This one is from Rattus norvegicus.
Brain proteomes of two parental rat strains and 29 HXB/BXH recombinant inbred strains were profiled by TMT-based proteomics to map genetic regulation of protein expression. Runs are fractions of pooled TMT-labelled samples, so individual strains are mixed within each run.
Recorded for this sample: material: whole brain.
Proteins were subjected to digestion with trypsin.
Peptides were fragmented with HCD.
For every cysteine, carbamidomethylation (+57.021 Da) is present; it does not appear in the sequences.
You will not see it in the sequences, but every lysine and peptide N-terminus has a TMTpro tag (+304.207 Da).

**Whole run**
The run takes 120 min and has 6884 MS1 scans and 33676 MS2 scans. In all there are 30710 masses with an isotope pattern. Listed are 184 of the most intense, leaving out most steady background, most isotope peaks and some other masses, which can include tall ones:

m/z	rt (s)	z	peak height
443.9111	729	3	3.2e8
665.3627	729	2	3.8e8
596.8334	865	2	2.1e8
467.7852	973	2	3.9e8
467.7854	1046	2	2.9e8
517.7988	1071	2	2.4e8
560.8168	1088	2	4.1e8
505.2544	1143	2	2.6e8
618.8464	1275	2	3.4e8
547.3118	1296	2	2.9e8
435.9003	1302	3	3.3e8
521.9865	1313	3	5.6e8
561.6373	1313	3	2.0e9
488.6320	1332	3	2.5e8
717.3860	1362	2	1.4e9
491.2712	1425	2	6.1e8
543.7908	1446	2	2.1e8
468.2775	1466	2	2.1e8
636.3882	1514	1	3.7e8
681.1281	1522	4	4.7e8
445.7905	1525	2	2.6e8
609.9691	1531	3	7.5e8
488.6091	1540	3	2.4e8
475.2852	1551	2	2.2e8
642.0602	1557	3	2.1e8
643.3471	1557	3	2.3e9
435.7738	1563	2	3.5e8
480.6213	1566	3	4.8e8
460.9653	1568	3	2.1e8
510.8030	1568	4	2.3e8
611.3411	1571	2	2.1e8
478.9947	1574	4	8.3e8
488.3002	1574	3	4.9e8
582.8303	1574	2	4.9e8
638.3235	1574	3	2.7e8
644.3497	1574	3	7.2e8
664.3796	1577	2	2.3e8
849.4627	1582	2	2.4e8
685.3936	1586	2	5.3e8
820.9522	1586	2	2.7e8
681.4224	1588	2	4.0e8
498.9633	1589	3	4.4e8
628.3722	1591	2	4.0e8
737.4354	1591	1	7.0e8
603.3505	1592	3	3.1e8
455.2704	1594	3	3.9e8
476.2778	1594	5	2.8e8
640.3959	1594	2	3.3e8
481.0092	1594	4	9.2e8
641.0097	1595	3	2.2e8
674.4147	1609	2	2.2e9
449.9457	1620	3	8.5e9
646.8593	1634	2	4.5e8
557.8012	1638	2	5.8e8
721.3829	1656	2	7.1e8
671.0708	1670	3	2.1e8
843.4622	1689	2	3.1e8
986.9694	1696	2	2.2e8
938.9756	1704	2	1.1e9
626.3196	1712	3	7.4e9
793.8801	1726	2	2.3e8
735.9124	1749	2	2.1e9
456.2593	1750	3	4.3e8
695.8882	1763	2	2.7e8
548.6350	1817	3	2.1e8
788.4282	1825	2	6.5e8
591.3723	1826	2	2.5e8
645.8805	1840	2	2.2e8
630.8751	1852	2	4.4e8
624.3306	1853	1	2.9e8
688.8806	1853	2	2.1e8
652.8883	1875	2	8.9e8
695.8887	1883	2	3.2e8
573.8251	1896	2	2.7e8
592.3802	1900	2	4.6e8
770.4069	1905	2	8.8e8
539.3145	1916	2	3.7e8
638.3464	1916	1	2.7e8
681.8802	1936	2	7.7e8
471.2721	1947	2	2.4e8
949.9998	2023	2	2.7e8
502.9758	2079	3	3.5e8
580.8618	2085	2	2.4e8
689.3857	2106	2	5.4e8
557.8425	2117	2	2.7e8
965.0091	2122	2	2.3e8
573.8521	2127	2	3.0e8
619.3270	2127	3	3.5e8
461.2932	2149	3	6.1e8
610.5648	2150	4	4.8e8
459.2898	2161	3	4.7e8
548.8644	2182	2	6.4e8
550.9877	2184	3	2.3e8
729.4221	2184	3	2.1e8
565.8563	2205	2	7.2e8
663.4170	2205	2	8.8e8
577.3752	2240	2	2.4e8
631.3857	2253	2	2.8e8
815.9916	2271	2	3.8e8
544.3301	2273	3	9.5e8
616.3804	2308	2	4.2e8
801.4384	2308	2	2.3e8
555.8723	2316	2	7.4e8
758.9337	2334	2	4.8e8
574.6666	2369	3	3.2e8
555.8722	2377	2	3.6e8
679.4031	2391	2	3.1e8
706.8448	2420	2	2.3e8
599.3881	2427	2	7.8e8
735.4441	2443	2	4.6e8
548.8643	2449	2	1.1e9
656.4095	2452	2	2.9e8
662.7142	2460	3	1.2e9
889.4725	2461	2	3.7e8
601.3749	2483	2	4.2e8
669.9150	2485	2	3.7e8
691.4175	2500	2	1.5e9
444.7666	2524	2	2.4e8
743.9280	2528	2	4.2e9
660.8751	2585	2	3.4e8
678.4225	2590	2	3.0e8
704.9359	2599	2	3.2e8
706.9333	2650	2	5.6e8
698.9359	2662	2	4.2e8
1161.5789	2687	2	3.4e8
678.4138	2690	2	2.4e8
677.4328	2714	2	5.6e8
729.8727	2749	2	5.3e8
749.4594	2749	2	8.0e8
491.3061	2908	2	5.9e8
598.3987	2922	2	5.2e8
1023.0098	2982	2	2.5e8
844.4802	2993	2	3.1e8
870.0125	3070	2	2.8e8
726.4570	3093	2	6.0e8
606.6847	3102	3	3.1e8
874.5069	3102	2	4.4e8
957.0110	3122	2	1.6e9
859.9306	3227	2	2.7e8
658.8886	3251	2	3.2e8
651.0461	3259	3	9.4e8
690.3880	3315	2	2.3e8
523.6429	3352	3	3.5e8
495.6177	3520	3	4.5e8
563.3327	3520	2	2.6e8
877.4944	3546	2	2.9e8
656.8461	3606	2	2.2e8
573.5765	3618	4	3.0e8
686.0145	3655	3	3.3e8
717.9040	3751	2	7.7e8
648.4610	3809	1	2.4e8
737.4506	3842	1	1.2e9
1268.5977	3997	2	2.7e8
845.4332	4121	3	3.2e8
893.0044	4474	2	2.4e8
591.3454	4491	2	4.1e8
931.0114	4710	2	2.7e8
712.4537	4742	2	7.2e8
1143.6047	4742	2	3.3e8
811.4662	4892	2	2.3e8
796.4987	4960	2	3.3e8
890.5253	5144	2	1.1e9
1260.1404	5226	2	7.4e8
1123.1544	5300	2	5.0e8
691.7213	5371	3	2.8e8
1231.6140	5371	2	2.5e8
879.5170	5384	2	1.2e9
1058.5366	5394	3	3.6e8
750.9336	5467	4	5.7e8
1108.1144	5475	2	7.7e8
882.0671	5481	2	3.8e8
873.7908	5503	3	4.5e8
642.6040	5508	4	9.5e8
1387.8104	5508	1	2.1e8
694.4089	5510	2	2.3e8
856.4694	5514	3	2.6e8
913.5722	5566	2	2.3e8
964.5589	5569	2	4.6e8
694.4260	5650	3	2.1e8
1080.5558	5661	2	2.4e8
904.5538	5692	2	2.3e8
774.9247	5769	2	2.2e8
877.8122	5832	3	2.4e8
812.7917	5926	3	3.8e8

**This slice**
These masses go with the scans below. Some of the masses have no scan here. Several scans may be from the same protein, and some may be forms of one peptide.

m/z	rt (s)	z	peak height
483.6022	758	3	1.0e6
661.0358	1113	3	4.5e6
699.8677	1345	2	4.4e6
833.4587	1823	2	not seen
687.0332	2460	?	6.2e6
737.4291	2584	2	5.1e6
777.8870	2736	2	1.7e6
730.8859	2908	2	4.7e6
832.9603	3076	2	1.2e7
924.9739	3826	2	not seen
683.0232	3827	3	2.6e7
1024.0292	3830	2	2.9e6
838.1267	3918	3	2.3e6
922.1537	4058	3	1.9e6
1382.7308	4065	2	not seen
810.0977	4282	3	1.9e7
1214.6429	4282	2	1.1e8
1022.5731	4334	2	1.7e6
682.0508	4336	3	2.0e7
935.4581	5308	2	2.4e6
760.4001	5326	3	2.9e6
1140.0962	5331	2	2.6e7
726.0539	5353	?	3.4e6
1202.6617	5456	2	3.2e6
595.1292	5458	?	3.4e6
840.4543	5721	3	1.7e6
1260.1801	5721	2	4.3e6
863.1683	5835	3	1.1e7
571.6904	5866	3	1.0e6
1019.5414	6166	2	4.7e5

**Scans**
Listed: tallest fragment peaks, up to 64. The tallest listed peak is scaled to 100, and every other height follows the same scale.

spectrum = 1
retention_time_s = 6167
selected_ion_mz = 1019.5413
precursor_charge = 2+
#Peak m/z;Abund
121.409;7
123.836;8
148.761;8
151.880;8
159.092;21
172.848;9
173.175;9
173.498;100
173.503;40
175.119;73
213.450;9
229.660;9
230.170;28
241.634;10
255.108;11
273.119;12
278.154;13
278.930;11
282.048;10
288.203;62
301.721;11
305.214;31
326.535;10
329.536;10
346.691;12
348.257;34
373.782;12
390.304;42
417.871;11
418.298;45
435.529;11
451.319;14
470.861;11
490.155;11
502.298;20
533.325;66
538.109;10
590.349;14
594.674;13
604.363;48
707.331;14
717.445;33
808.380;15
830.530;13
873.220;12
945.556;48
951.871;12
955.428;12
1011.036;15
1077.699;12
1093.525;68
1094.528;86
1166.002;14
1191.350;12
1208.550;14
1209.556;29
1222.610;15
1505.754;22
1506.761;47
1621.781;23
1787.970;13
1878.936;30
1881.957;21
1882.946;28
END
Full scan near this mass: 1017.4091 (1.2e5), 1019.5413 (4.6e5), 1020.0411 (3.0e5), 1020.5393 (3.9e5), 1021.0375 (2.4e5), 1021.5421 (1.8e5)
Match: IDALLDWVTSVGSSDR (prob. 0.99)
Assignments:
159.09,Imm-W
175.12,y1
273.12,y2-NH3
305.21,tag ion
390.30,a1
418.30,b1
533.33,b2
604.36,b3
707.33,y7
717.45,b4
808.38,y8
830.53,b5
945.56,b6
1011.04,prec-NH3(2+)
1093.53,y10
1094.53,y10 13C
1208.55,y11
1505.75,y14

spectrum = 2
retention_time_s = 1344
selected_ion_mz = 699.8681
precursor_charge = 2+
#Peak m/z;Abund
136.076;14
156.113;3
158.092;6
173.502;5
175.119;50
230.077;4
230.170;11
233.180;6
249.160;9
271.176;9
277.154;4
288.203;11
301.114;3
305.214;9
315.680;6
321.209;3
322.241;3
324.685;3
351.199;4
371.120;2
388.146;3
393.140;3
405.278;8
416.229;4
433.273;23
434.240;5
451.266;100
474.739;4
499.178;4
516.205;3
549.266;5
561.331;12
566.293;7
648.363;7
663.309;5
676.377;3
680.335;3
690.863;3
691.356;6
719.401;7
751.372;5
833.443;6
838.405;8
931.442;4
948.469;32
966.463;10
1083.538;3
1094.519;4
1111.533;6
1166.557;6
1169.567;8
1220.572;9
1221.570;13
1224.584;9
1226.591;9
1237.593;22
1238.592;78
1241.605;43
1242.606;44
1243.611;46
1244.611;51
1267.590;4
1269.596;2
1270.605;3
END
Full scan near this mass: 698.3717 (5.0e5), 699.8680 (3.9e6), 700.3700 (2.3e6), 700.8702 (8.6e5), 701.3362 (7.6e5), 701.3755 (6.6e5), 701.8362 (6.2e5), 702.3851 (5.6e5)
Match: QQSANDYIR (prob. 0.99)
Assignments:
136.08,Imm-Y
158.09,y1-NH3
175.12,y1
230.08,internal-ND
249.16,internal-YI-CO
271.18,y2-NH3
277.15,internal-YI
288.20,y2
301.11,internal-AND
305.21,tag ion
388.15,internal-SAND
393.14,internal-NDY
405.28,a1
433.27,b1
434.24,y3-NH3
451.27,y3
549.27,y4-NH3
561.33,b2
566.29,y4
648.36,b3
663.31,y5-NH3
680.34,y5
690.86,prec-H2O(2+)
691.36,prec-NH3(2+)
719.40,b4
751.37,y6
833.44,b5
838.41,y7
931.44,b6-NH3
948.47,b6
966.46,y8
1083.54,a7
1111.53,b7

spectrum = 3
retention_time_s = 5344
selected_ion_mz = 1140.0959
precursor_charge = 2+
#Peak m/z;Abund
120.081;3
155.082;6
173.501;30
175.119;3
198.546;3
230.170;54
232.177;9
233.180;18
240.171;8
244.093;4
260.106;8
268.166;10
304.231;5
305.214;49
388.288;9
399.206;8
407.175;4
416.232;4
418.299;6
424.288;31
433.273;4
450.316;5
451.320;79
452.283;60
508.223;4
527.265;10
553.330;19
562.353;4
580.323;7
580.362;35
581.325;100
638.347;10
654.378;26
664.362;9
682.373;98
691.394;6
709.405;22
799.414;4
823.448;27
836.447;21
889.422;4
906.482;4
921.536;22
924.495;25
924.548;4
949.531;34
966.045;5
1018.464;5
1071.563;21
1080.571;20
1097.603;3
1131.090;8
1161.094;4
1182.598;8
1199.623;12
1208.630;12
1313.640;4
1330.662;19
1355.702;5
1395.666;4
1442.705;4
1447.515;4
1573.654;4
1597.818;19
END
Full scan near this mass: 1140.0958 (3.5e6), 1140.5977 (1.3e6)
Match: FETPGIMQFTNEEK (prob. 0.99)
Assignments:
120.08,Imm-F
155.08,internal-PG
244.09,internal-NE
260.11,internal-MQ
268.17,internal-PGI
305.21,tag ion
399.21,internal-PGIM
407.18,internal-MQF
424.29,a1
451.32,y1
452.28,b1
508.22,internal-MQFT
527.27,internal-PGIMQ
553.33,a2
562.35,y2-H2O
580.36,y2
581.33,b2
654.38,a3
664.36,b3-H2O
682.37,b3
691.39,y3-H2O
709.41,y3
799.41,y11(2+)
823.45,y4
836.45,b5
906.48,y5-H2O
921.54,a6
924.50,y5
949.53,b6
1071.56,y6
1080.57,b7
1131.09,prec-H2O(2+)
1182.60,y7-NH3
1199.62,y7
1208.63,b8
1313.64,y8-NH3
1330.66,y8
1355.70,b9
1597.82,y11

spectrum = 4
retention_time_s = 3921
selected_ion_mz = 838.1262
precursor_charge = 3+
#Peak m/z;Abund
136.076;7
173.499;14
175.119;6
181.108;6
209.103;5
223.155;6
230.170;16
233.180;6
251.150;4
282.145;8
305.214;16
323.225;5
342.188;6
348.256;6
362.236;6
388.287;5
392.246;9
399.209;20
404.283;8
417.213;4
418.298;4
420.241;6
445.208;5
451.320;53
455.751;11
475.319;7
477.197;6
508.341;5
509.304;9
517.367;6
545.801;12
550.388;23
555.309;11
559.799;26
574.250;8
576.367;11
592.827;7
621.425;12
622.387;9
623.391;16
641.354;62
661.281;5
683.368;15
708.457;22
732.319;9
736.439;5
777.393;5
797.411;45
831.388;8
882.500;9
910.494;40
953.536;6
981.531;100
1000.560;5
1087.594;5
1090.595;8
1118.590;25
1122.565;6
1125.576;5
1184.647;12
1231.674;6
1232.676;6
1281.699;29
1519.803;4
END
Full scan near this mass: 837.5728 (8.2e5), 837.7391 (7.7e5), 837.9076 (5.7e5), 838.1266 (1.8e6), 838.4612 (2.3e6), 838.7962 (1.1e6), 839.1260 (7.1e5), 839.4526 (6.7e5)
Match: SYQNLAHLPPSYESAVK (prob. 0.99)
Assignments:
136.08,Imm-Y
181.11,internal-AH-CO
209.10,internal-AH
223.16,internal-HL-CO
251.15,internal-HL
282.15,internal-PPS
305.21,tag ion
392.25,b1
445.21,internal-PPSY
451.32,y1
477.20,internal-PSYE
550.39,y2
555.31,b2
559.80,b7(2+)
574.25,internal-PPSYE
592.83,y8(2+)
621.43,y3
641.35,y9(2+)
661.28,internal-PPSYES
683.37,b3
708.46,y4
797.41,b4
882.50,a5
910.49,b5
953.54,a6
981.53,b6
1000.56,y6
1087.59,y7
1090.60,a7
1118.59,b7
1184.65,y8
1231.67,b8
1232.68,b8 13C
1281.70,y9

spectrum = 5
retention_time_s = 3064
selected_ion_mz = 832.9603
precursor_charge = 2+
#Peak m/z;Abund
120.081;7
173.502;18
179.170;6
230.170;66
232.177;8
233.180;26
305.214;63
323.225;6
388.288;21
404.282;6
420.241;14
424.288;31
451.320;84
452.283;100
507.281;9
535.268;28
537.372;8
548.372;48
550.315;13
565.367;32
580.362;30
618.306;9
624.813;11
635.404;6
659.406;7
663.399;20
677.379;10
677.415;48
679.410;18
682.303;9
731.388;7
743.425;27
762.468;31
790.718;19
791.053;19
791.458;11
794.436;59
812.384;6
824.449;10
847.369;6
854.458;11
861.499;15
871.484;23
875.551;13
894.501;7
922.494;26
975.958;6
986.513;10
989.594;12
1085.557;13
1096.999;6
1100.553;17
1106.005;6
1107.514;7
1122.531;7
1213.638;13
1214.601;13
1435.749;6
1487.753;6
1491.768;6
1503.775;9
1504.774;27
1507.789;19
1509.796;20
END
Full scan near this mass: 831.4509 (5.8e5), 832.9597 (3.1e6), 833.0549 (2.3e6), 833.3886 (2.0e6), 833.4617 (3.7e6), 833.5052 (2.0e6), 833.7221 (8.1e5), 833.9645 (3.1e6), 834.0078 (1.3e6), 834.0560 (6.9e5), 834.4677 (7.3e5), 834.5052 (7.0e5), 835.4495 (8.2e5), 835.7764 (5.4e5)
Match: FINDQYEK (prob. 0.99)
Assignments:
120.08,Imm-F
305.21,tag ion
424.29,a1
451.32,y1
452.28,b1
537.37,a2
565.37,b2
580.36,y2
679.41,b3
743.43,y3
794.44,b4
824.45,prec-NH3(2+)
854.46,y4-NH3
871.48,y4
894.50,a5
922.49,b5
986.51,y5
1085.56,b6
1100.55,y6
1213.64,y7
1214.60,b7

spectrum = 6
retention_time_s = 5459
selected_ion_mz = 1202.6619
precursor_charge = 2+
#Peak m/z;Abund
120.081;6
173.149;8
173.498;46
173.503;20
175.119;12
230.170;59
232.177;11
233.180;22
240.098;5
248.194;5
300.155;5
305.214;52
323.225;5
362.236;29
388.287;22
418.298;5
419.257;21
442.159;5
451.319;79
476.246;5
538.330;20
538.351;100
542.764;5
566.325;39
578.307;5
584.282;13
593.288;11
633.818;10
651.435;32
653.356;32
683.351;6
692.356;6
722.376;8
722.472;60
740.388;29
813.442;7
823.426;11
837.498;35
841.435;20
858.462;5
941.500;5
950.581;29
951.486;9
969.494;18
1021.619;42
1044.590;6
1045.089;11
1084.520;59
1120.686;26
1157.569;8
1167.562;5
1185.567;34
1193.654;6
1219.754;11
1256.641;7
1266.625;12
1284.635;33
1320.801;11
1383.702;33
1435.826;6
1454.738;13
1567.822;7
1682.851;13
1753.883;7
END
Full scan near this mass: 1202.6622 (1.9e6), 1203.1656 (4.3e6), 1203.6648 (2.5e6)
Match: GGFSSTQDTVVALDALSK (prob. 0.99)
Assignments:
120.08,Imm-F
300.16,internal-ALD
305.21,tag ion
362.24,b1
419.26,b2
451.32,y1
538.33,a3
538.35,y2
566.33,b3
651.44,y3
653.36,b4
722.38,b5-H2O
722.47,y4
740.39,b5
813.44,a6
823.43,b6-H2O
837.50,y5
841.44,b6
941.50,a7
950.58,y6
951.49,b7-H2O
969.49,b7
1021.62,y7
1084.52,b8
1120.69,y8
1157.57,a9
1167.56,b9-H2O
1185.57,b9
1193.65,prec-H2O(2+)
1219.75,y9
1256.64,a10
1266.63,b10-H2O
1284.64,b10
1320.80,y10
1383.70,b11
1435.83,y11
1454.74,b12
1567.82,b13
1682.85,b14
1753.88,b15

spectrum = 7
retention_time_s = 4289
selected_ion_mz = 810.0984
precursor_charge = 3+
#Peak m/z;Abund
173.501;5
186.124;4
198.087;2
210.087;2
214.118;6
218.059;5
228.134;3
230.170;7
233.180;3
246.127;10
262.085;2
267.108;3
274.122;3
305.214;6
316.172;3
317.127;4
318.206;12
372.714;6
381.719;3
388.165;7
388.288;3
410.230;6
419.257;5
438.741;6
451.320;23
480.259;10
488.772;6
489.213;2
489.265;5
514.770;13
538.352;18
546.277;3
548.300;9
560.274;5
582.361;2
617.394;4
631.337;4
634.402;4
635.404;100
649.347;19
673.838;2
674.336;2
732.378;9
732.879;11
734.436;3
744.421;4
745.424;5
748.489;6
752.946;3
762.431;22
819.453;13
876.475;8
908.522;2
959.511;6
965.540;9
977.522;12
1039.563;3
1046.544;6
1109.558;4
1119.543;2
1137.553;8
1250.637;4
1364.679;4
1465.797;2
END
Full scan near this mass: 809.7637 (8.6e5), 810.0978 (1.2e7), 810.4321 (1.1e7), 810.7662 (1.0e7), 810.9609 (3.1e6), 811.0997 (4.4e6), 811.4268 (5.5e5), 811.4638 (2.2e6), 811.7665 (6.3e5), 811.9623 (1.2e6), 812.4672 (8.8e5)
Match: NETLGGTCLNVGCIPSK (prob. 0.99)
Assignments:
186.12,internal-NV-CO
214.12,internal-NV
218.06,internal-GC
228.13,internal-LN
246.13,internal-CL-CO
262.09,internal-TC
274.12,internal-CL
305.21,tag ion
317.13,internal-VGC
318.21,y3(2+)
388.17,internal-CLN
419.26,b1
451.32,y1
489.21,internal-TCLN
538.35,y2
548.30,b2
617.39,y3-H2O
631.34,b3-H2O
635.40,y3
649.35,b3
734.44,a4
744.42,b4-H2O
748.49,y4
762.43,b4
819.45,b5
876.48,b6
908.52,y5
959.51,b7-H2O
965.54,y6
977.52,b7
1109.56,a8
1119.54,b8-H2O
1137.55,b8
1250.64,b9
1364.68,b10

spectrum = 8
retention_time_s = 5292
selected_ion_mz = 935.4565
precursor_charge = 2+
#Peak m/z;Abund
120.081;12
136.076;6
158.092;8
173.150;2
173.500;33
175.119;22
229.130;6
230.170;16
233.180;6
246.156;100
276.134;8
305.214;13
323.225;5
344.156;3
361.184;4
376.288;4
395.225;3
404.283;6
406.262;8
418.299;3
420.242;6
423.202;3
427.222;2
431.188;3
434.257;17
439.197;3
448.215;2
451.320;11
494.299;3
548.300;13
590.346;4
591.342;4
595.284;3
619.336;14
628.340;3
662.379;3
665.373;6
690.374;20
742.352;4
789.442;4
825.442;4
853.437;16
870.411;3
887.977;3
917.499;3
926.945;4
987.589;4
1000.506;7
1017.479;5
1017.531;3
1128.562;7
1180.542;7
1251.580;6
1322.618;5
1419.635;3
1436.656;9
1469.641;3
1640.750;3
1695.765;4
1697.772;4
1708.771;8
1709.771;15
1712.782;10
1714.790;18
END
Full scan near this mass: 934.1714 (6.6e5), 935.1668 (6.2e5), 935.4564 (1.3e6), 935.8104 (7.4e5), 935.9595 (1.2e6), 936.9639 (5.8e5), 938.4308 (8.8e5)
Match: ENAAYFQFFSDAR (prob. 0.99)
Assignments:
120.08,Imm-F
136.08,Imm-Y
158.09,y1-NH3
175.12,y1
229.13,y2-NH3
246.16,y2
276.13,internal-FQ
305.21,tag ion
344.16,y3-NH3
361.18,y3
406.26,a1
423.20,internal-FQF
431.19,y4-NH3
434.26,b1
439.20,internal-YFQ
448.22,y4
548.30,b2
591.34,a3
595.28,y5
619.34,b3
662.38,a4
690.37,b4
742.35,y6
825.44,a5
853.44,b5
870.41,y7
926.95,prec-NH3(2+)
1000.51,b6
1017.48,y8
1128.56,b7
1180.54,y9
1251.58,y10
1322.62,y11
1419.64,y12-NH3
1436.66,y12

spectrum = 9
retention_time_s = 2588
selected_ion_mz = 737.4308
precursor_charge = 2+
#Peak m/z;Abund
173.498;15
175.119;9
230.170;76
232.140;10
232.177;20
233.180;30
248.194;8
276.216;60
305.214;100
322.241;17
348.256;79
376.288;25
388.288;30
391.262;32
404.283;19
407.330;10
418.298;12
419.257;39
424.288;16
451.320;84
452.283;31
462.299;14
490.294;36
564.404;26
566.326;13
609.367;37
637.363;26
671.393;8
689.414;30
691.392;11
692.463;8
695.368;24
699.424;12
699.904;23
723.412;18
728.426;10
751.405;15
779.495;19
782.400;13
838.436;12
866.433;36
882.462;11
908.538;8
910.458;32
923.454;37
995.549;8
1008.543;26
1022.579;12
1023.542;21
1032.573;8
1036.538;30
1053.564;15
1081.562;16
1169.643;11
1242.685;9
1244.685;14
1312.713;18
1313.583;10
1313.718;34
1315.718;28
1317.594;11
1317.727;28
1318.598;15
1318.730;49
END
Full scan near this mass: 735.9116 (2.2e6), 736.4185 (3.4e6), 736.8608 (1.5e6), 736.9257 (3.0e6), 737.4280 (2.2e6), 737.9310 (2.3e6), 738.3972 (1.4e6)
Match: FNESQIK (prob. 0.99)
Assignments:
305.21,tag ion
424.29,a1
451.32,y1
452.28,b1
564.40,y2
566.33,b2
692.46,y3
695.37,b3
728.43,prec-H2O(2+)
779.50,y4
782.40,b4
882.46,a5
908.54,y5
910.46,b5
995.55,a6
1022.58,y6
1023.54,b6

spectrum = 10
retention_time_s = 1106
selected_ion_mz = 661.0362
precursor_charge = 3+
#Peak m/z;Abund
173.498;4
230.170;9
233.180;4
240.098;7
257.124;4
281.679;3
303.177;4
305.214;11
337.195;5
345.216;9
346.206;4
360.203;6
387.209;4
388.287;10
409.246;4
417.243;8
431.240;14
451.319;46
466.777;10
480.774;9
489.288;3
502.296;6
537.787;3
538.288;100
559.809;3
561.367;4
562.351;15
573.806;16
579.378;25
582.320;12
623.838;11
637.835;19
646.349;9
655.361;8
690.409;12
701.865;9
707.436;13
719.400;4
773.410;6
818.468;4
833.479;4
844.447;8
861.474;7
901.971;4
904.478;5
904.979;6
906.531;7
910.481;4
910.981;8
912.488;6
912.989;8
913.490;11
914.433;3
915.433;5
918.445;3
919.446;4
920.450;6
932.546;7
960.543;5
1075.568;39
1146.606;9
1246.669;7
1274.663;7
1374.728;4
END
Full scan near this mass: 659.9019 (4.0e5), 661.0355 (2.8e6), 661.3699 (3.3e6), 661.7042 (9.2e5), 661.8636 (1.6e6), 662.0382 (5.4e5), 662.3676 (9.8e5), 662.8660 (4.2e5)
Match: REEAAVDAQQQK (prob. 0.99)
Assignments:
257.12,internal-QQ
281.68,y2-NH3(2+)
305.21,tag ion
360.20,b3(2+)
387.21,b4-NH3(2+)
431.24,b5(2+)
451.32,y1
480.77,b6(2+)
538.29,b7(2+)
561.37,y2-H2O
562.35,y2-NH3
573.81,b8(2+)
579.38,y2
637.84,b9(2+)
655.36,prec-NH3(3+)
690.41,y3-NH3
701.87,b10(2+)
707.44,y3
719.40,b3
773.41,b4-NH3
818.47,y4-NH3
833.48,a5
844.45,b5-NH3
861.47,b5
906.53,y5
932.55,a6
960.54,b6
1075.57,b7
1146.61,b8
1246.67,a9
1274.66,b9
1374.73,y10-NH3

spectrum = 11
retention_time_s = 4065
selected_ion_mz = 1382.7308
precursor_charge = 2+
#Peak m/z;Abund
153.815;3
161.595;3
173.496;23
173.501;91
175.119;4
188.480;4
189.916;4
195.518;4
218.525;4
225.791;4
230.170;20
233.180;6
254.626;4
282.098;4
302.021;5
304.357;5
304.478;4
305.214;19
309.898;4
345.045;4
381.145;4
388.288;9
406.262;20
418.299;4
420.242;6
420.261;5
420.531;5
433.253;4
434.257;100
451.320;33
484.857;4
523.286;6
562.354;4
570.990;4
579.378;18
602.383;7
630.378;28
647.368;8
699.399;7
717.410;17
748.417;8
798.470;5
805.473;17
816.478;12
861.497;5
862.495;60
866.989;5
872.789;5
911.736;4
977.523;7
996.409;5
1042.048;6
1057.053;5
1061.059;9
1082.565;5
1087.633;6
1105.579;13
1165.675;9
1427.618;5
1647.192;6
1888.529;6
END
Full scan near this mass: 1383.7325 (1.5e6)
Match: EPVSVGTLSEGEGLGADGPEQK (prob. 0.99)
Assignments:
305.21,tag ion
406.26,a1
434.26,b1
451.32,y1
562.35,y2-NH3
579.38,y2
602.38,a3
630.38,b3
699.40,b4-H2O
717.41,b4
798.47,b5-H2O
805.47,y4
816.48,b5
862.50,y5
977.52,y6
1087.63,b8
1105.58,y8

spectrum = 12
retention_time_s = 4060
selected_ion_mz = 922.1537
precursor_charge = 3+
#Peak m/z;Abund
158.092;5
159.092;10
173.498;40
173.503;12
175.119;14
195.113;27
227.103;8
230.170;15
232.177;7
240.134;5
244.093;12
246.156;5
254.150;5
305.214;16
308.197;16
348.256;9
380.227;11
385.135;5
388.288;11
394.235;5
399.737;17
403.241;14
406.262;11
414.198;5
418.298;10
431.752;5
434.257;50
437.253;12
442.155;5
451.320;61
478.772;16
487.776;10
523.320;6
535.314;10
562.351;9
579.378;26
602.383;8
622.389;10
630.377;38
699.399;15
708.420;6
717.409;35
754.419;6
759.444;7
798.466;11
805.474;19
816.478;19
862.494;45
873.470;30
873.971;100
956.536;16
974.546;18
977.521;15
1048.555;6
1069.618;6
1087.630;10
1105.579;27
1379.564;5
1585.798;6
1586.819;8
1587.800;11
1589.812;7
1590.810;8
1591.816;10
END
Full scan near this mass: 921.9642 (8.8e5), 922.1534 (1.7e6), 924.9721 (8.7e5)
The same neutral mass as scan 11, in a different charge state and at about the same time. Shared peaks include scan 11's b5, b8, y1, y2, y4, y5, y6 and y8.
Match: EPVSVGTLSEGEGLGADGPEQK (prob. 0.99)
Assignments:
227.10,internal-PE
244.09,internal-GEG
305.21,tag ion
394.24,y4-H2O(2+)
403.24,y4(2+)
406.26,a1
431.75,y5(2+)
434.26,b1
451.32,y1
562.35,y2-NH3
579.38,y2
602.38,a3
630.38,b3
699.40,b4-H2O
708.42,y3
717.41,b4
798.47,b5-H2O
805.47,y4
816.48,b5
862.49,y5
956.54,b7-H2O
974.55,b7
977.52,y6
1048.56,y7
1069.62,b8-H2O
1087.63,b8
1105.58,y8

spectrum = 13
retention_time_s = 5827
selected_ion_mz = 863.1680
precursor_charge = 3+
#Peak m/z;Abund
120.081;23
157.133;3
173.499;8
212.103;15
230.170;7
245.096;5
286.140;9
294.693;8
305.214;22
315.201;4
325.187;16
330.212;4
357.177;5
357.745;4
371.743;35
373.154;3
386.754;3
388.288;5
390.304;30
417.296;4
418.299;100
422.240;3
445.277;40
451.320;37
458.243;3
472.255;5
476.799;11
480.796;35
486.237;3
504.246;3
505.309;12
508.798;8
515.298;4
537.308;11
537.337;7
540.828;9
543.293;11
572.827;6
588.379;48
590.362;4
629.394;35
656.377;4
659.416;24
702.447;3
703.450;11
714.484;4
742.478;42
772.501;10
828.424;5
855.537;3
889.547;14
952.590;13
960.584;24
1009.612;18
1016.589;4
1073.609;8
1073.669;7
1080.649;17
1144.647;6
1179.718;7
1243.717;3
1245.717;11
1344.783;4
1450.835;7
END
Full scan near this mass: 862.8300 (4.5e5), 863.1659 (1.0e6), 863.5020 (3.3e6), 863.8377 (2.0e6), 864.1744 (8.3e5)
Match: IPNIFAIGDVVAGPM(ox)LAHK (prob. 0.99)
Assignments:
120.08,Imm-F
212.10,internal-PN
245.10,internal-PM(ox)
286.14,internal-IGD
294.69,y2(2+)
305.21,tag ion
325.19,internal-PNI
330.21,y3(2+)
357.18,internal-AIGD
373.15,internal-AGPM(ox)
386.75,y4(2+)
390.30,a1
418.30,b1
451.32,y1
472.26,internal-PNIF
476.80,y6-CH4SO(2+)
505.31,y7-CH4SO(2+)
508.80,y6(2+)
537.31,y7(2+)
540.83,y8-CH4SO(2+)
543.29,internal-PNIFA
572.83,y8(2+)
588.38,y2
629.39,b3
656.38,internal-PNIFAI
659.42,y3
714.48,a4
742.48,b4
772.50,y4
855.54,y5-CH4SO
889.55,b5
952.59,y6-CH4SO
960.58,b6
1009.61,y7-CH4SO
1016.59,y6
1073.61,y7
1073.67,b7
1080.65,y8-CH4SO
1144.65,y8
1179.72,y9-CH4SO
1243.72,y9
1245.72,b9
1344.78,b10
1450.84,y12-CH4SO

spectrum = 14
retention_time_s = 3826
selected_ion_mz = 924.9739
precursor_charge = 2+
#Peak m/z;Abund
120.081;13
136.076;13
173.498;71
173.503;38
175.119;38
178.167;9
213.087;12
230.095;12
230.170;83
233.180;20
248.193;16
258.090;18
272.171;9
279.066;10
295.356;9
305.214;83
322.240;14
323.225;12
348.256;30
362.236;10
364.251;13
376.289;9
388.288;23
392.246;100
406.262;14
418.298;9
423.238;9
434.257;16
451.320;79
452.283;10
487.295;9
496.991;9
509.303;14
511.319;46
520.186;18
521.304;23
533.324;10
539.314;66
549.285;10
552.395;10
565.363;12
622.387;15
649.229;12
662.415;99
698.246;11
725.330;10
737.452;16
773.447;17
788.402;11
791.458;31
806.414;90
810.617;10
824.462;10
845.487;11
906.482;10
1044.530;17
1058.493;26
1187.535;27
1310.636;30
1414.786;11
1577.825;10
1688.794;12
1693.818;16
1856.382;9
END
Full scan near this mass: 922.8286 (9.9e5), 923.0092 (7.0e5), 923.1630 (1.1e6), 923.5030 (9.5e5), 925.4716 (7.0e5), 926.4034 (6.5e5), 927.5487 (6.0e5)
Match: SFPCFDEPNK (prob. 0.99)
Assignments:
120.08,Imm-F
305.21,tag ion
364.25,a1
392.25,b1
451.32,y1
511.32,a2
520.19,internal-PCFD
521.30,b2-H2O
539.31,b2
565.36,y2
649.23,internal-PCFDE
662.42,y3
773.45,y4-H2O
791.46,y4
906.48,y5
1058.49,b6
1187.54,b7
1310.64,y8

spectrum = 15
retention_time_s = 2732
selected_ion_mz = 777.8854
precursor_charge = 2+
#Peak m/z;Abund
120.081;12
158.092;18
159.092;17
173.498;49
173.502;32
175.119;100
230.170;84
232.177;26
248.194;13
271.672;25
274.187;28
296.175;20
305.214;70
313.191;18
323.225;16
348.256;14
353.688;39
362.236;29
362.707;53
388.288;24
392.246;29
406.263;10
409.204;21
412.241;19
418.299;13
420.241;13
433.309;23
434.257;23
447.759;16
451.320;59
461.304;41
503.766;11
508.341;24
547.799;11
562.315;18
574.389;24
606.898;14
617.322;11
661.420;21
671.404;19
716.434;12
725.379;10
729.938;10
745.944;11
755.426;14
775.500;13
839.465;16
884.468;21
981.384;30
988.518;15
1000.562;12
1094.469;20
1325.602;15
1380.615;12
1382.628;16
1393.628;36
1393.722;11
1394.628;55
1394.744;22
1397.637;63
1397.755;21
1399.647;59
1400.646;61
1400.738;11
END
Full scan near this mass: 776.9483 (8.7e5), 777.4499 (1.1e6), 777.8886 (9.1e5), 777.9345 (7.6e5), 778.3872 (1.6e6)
Match: GVISWGSGCGDR (prob. 0.90)
Assignments:
158.09,y1-NH3
159.09,Imm-W
175.12,y1
305.21,tag ion
362.24,b1
433.31,a2
461.30,b2
574.39,b3
661.42,b4
981.38,y9
1094.47,y10

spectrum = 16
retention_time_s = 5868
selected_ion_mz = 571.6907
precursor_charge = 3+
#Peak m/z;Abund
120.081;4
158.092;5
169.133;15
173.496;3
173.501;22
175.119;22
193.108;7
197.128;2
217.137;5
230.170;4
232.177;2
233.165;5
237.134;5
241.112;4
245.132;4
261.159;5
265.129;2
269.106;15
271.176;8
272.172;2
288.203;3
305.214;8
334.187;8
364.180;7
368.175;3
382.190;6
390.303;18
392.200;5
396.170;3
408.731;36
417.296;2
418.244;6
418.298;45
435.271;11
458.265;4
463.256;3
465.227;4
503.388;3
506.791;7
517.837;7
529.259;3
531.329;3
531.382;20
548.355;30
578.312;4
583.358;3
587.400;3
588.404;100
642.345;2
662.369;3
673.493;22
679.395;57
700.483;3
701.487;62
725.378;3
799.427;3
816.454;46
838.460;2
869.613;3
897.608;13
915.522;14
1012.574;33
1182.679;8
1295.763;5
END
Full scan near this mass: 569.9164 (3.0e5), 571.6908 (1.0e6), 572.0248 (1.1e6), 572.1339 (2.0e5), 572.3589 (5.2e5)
Match: LIGLPVHMLFLR (prob. 0.99)
Assignments:
120.08,Imm-F
158.09,y1-NH3
169.13,internal-PV-CO
175.12,y1
197.13,internal-PV
217.14,internal-ML-CO
233.17,internal-LF-CO
237.13,internal-VH
241.11,internal-HM-CO
245.13,internal-ML
261.16,internal-LF
269.11,internal-HM
271.18,y2-NH3
288.20,y2
305.21,tag ion
334.19,internal-PVH
368.18,internal-VHM
382.19,internal-HML
390.30,a1
392.20,internal-MLF
408.73,y6(2+)
418.24,y3-NH3
418.30,b1
435.27,y3
458.27,y7(2+)
465.23,internal-PVHM
503.39,a2
506.79,y8(2+)
517.84,b7(2+)
529.26,internal-HMLF
531.33,y4-NH3
531.38,b2
548.36,y4
578.31,internal-PVHML
583.36,b8(2+)
588.40,b3
662.37,y5-NH3
673.49,a4
679.40,y5
701.49,b4
725.38,internal-PVHMLF
799.43,y6-NH3
816.45,y6
869.61,a6
897.61,b6
915.52,y7
1012.57,y8
1182.68,y10
1295.76,y11

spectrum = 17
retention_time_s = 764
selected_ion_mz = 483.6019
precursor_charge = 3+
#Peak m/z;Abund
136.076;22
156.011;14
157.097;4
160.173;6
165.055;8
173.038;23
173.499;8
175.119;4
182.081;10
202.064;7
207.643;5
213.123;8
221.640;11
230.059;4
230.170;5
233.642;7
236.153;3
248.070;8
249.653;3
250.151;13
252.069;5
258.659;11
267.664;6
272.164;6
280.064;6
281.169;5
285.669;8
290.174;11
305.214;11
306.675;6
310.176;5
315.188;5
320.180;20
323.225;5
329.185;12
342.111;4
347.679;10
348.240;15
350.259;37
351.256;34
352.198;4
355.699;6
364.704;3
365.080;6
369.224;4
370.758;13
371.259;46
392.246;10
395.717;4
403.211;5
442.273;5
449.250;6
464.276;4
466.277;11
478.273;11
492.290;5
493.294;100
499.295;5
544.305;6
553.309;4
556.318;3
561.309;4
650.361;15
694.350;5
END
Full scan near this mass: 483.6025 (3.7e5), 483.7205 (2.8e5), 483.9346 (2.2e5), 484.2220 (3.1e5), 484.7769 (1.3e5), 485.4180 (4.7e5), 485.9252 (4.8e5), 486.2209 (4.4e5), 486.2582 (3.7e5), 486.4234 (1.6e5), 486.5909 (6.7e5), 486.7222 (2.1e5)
Match: HGASAAPSPPPR (prob. 0.99)
Assignments:
175.12,y1
221.64,b1(2+)
233.64,y4(2+)
250.15,b2(2+)
285.67,b3(2+)
305.21,tag ion
320.18,b4-H2O(2+)
329.19,b4(2+)
352.20,y3-NH3
355.70,b5-H2O(2+)
364.70,b5(2+)
369.22,y3
442.27,b1
449.25,y4-NH3
466.28,y4
499.30,b2
553.31,y5
650.36,y6

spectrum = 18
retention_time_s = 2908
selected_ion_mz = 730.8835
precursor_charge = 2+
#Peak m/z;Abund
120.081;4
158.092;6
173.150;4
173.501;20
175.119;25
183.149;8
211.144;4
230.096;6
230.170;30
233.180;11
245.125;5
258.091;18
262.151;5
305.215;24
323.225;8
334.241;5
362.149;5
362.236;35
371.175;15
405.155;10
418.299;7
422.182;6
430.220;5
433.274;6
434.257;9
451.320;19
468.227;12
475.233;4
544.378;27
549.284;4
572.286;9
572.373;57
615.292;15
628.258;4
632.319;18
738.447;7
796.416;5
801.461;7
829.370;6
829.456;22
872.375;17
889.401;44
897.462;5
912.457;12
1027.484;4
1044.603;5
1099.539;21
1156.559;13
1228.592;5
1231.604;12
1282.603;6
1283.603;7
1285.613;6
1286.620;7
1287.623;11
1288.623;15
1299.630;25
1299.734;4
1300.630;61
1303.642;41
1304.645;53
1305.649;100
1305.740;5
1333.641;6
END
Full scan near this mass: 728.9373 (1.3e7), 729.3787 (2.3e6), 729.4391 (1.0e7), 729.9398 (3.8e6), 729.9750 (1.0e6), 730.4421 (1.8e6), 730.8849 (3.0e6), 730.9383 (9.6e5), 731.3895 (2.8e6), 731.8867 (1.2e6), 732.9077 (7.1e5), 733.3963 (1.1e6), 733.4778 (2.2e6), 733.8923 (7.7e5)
Match: GPLPCPLCSR (prob. 0.99)
Assignments:
158.09,y1-NH3
175.12,y1
245.13,y2-NH3
262.15,y2
305.22,tag ion
334.24,a1
362.24,b1
371.18,internal-LPC
405.16,y3-NH3
422.18,y3
468.23,internal-PLPC
544.38,a3
572.37,b3
615.29,y5-NH3
628.26,internal-PCPLC
632.32,y5
801.46,a5
829.46,b5
872.38,y7-NH3
889.40,y7
1099.54,y9

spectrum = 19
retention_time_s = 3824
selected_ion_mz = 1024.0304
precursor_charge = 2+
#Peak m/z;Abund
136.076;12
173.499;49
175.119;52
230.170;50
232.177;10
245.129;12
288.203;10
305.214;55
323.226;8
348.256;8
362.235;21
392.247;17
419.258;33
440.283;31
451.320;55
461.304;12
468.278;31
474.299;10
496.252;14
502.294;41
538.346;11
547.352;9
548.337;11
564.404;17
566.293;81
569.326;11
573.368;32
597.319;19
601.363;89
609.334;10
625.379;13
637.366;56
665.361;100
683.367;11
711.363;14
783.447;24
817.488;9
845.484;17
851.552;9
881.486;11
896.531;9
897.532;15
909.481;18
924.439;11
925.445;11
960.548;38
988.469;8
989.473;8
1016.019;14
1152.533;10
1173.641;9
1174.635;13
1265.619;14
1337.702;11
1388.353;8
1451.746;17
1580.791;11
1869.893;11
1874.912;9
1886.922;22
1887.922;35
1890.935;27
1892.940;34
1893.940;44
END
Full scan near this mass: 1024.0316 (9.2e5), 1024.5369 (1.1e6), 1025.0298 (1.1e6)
Match: YENYNYLGTSHLLR (prob. 0.99)
Assignments:
136.08,Imm-Y
175.12,y1
288.20,y2
305.21,tag ion
440.28,a1
468.28,b1
538.35,y4
569.33,a2
597.32,b2
625.38,y5
683.37,a3
711.36,b3
783.45,y7
896.53,y8
988.47,b5
989.47,b5 13C
1173.64,y10

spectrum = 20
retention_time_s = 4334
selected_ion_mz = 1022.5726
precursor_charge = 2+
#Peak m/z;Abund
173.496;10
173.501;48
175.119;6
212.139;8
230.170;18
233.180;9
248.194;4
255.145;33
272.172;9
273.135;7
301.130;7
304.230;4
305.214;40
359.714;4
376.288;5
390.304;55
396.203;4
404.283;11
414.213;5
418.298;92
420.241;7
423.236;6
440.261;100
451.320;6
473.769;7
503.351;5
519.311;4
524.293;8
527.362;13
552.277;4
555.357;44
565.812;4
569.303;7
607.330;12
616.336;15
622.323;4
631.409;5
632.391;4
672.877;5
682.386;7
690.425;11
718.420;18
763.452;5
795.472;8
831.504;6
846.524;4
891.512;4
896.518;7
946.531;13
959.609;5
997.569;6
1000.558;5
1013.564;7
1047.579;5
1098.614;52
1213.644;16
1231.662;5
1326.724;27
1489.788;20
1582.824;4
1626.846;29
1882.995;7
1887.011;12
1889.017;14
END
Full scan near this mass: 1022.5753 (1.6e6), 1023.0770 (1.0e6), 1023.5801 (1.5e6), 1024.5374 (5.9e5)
Match: IHYLDTTTLIEPAPR (prob. 0.99)
Assignments:
175.12,y1
255.15,y2-NH3
272.17,y2
273.14,internal-HY-CO
301.13,internal-HY
305.21,tag ion
390.30,a1
414.21,internal-HYL
418.30,b1
423.24,y4-NH3
440.26,y4
527.36,a2
552.28,y5-NH3
555.36,b2
565.81,b7-H2O(2+)
569.30,y5
607.33,y11(2+)
616.34,b8-H2O(2+)
672.88,b9-H2O(2+)
682.39,y6
690.43,a3
718.42,b3
795.47,y7
831.50,b4
896.52,y8
946.53,b5
997.57,y9
1013.56,prec-H2O(2+)
1047.58,b6
1098.61,y10
1213.64,y11
1231.66,b8-H2O
1326.72,y12
1489.79,y13
1626.85,y14

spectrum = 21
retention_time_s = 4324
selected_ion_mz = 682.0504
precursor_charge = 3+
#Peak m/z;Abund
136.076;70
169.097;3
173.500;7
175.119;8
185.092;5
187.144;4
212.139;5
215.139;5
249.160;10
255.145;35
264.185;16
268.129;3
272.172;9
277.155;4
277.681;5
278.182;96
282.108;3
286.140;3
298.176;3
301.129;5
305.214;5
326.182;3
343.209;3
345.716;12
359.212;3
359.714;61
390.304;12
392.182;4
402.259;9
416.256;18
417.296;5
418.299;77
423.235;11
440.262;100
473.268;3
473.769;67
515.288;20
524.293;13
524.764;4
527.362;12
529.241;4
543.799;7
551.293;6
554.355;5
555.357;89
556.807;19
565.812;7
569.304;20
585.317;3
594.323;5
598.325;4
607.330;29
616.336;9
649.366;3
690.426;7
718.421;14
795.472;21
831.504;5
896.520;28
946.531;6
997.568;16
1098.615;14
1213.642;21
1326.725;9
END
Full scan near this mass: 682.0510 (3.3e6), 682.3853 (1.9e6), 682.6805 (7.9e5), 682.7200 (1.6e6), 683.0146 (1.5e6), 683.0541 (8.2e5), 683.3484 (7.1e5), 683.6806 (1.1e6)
Same neutral mass as scan 20, in a different charge state and at about the same time. Recurring here: scan 20's y5, y7, y8, y9, y10, y11, y11(2+) and y12.
Match: IHYLDTTTLIEPAPR (prob. 0.99)
Assignments:
136.08,Imm-Y
169.10,internal-PA
175.12,y1
187.14,internal-TL-CO
215.14,internal-TL
249.16,internal-YL-CO
255.15,y2-NH3
272.17,y2
277.16,internal-YL
278.18,b2(2+)
301.13,internal-HY
305.21,tag ion
326.18,y3-NH3
343.21,y3
359.71,b3(2+)
390.30,a1
392.18,internal-YLD
416.26,b4(2+)
418.30,b1
423.24,y4-NH3
440.26,y4
473.77,b5(2+)
515.29,b6-H2O(2+)
524.29,b6(2+)
527.36,a2
529.24,internal-HYLD
551.29,y5-H2O
555.36,b2
565.81,b7-H2O(2+)
569.30,y5
598.33,y11-H2O(2+)
607.33,y11(2+)
616.34,b8-H2O(2+)
690.43,a3
718.42,b3
795.47,y7
831.50,b4
896.52,y8
946.53,b5
997.57,y9
1098.62,y10
1213.64,y11
1326.73,y12

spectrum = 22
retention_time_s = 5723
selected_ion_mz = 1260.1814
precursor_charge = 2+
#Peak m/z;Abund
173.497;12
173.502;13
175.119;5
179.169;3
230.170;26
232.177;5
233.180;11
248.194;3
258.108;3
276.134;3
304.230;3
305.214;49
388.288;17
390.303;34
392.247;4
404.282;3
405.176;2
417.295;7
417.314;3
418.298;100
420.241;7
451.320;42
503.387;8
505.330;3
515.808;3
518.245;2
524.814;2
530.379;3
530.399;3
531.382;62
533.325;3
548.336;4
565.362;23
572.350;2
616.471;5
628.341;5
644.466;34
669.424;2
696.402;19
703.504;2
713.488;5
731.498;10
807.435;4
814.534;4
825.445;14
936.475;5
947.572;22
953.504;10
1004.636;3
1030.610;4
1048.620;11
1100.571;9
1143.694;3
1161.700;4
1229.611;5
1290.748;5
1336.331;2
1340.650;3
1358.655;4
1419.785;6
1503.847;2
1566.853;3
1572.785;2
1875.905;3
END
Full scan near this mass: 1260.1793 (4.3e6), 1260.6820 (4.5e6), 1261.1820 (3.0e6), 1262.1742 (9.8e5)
Match: LILSTDTLEEFQEMNK (prob. 0.99)
Assignments:
258.11,internal-QE
276.13,internal-FQ
305.21,tag ion
390.30,a1
405.18,internal-EFQ
418.30,b1
451.32,y1
503.39,a2
531.38,b2
548.34,y2-NH3
565.36,y2
616.47,a3
644.47,b3
696.40,y3
703.50,a4
713.49,b4-H2O
731.50,b4
807.44,y4-H2O
814.53,b5-H2O
825.45,y4
936.48,y5-NH3
947.57,b6
953.50,y5
1030.61,b7-H2O
1048.62,b7
1100.57,y6
1143.69,b8-H2O
1161.70,b8
1229.61,y7
1290.75,b9
1340.65,y8-H2O
1358.66,y8
1419.79,b10
1566.85,b11
1572.79,y10
1875.91,y13

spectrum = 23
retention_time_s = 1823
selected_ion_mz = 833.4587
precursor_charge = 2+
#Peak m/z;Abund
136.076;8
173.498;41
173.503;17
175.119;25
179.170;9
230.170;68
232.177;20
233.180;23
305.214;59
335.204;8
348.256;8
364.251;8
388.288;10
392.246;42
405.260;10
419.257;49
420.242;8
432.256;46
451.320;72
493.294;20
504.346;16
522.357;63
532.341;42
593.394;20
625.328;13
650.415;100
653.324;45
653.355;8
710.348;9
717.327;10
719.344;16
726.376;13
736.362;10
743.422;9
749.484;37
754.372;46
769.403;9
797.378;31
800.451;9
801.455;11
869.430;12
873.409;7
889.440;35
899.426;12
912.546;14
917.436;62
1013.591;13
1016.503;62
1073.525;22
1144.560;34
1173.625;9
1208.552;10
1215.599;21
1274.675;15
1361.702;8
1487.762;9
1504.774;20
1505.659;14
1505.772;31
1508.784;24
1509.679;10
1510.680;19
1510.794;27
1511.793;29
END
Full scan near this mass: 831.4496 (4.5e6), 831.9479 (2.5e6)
Match: STCTYVGAAK (prob. 0.99)
Assignments:
136.08,Imm-Y
305.21,tag ion
364.25,a1
392.25,b1
451.32,y1
493.29,b2
504.35,y2-H2O
522.36,y2
593.39,y3
625.33,a3
650.42,y4
653.32,b3
726.38,a4
736.36,b4-H2O
749.48,y5
754.37,b4
889.44,a5
899.43,b5-H2O
912.55,y6
917.44,b5
1013.59,y7
1016.50,b6
1073.53,b7
1144.56,b8
1173.63,y8
1215.60,b9
1274.68,y9

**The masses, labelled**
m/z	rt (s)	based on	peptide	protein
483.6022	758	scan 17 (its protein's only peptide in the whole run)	HGASAAPSPPPR	Tbc1d10b (rests on one peptide)
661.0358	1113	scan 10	REEAAVDAQQQK	Plec
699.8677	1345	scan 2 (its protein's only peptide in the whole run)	QQSANDYIR	Cmtm4 (rests on one peptide)
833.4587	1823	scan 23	STCTYVGAAK	Gmpr
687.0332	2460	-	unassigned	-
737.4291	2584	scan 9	FNESQIK	Arhgap5
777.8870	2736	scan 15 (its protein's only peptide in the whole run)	GVISWGSGCGDR	F12 (rests on one peptide)
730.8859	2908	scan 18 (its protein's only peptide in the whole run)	GPLPCPLCSR	Lmtk3 (rests on one peptide)
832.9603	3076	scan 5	FINDQYEK	Septin9
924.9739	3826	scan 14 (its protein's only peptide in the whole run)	SFPCFDEPNK	Enpep (rests on one peptide)
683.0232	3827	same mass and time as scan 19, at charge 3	YENYNYLGTSHLLR	Uqcrc2
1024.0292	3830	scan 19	YENYNYLGTSHLLR	Uqcrc2
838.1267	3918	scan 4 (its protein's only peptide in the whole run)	SYQNLAHLPPSYESAVK	Shisa6 (rests on one peptide)
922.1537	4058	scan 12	EPVSVGTLSEGEGLGADGPEQK	Sugp2
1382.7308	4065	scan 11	EPVSVGTLSEGEGLGADGPEQK	Sugp2
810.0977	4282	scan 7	NETLGGTCLNVGCIPSK	Dld
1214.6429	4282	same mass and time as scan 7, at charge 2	NETLGGTCLNVGCIPSK	Dld
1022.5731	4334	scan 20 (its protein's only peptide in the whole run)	IHYLDTTTLIEPAPR	Crkl (rests on one peptide)
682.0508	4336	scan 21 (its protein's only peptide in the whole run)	IHYLDTTTLIEPAPR	Crkl (rests on one peptide)
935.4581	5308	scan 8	ENAAYFQFFSDAR	Macf1
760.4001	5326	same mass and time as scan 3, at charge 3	FETPGIMQFTNEEK	Ogdh
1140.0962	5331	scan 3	FETPGIMQFTNEEK	Ogdh
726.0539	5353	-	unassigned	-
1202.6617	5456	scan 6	GGFSSTQDTVVALDALSK	A1i3 (or a close relative)
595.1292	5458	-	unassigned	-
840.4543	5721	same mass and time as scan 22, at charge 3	LILSTDTLEEFQEMNK	Uqcc2
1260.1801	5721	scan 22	LILSTDTLEEFQEMNK	Uqcc2
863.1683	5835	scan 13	IPNIFAIGDVVAGPM(ox)LAHK	Dld
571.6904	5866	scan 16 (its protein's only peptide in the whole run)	LIGLPVHMLFLR	Uncharacterized protein C6orf136 homolog (Q6MG12) (rests on one peptide)
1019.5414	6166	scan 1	IDALLDWVTSVGSSDR	Macf1

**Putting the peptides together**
- Scans 1 and 8: 2 peptides of Microtubule-actin cross-linking factor 1 (Macf1, D3ZHV2). These scans cover residues 784-796 and 1685-1700 of its 5430 residues.
- Scans 7 and 13: 2 peptides of Dihydrolipoyl dehydrogenase, mitochondrial (Dld, Q6P6R2). These scans cover residues 73-89 and 347-365 of its 509 residues.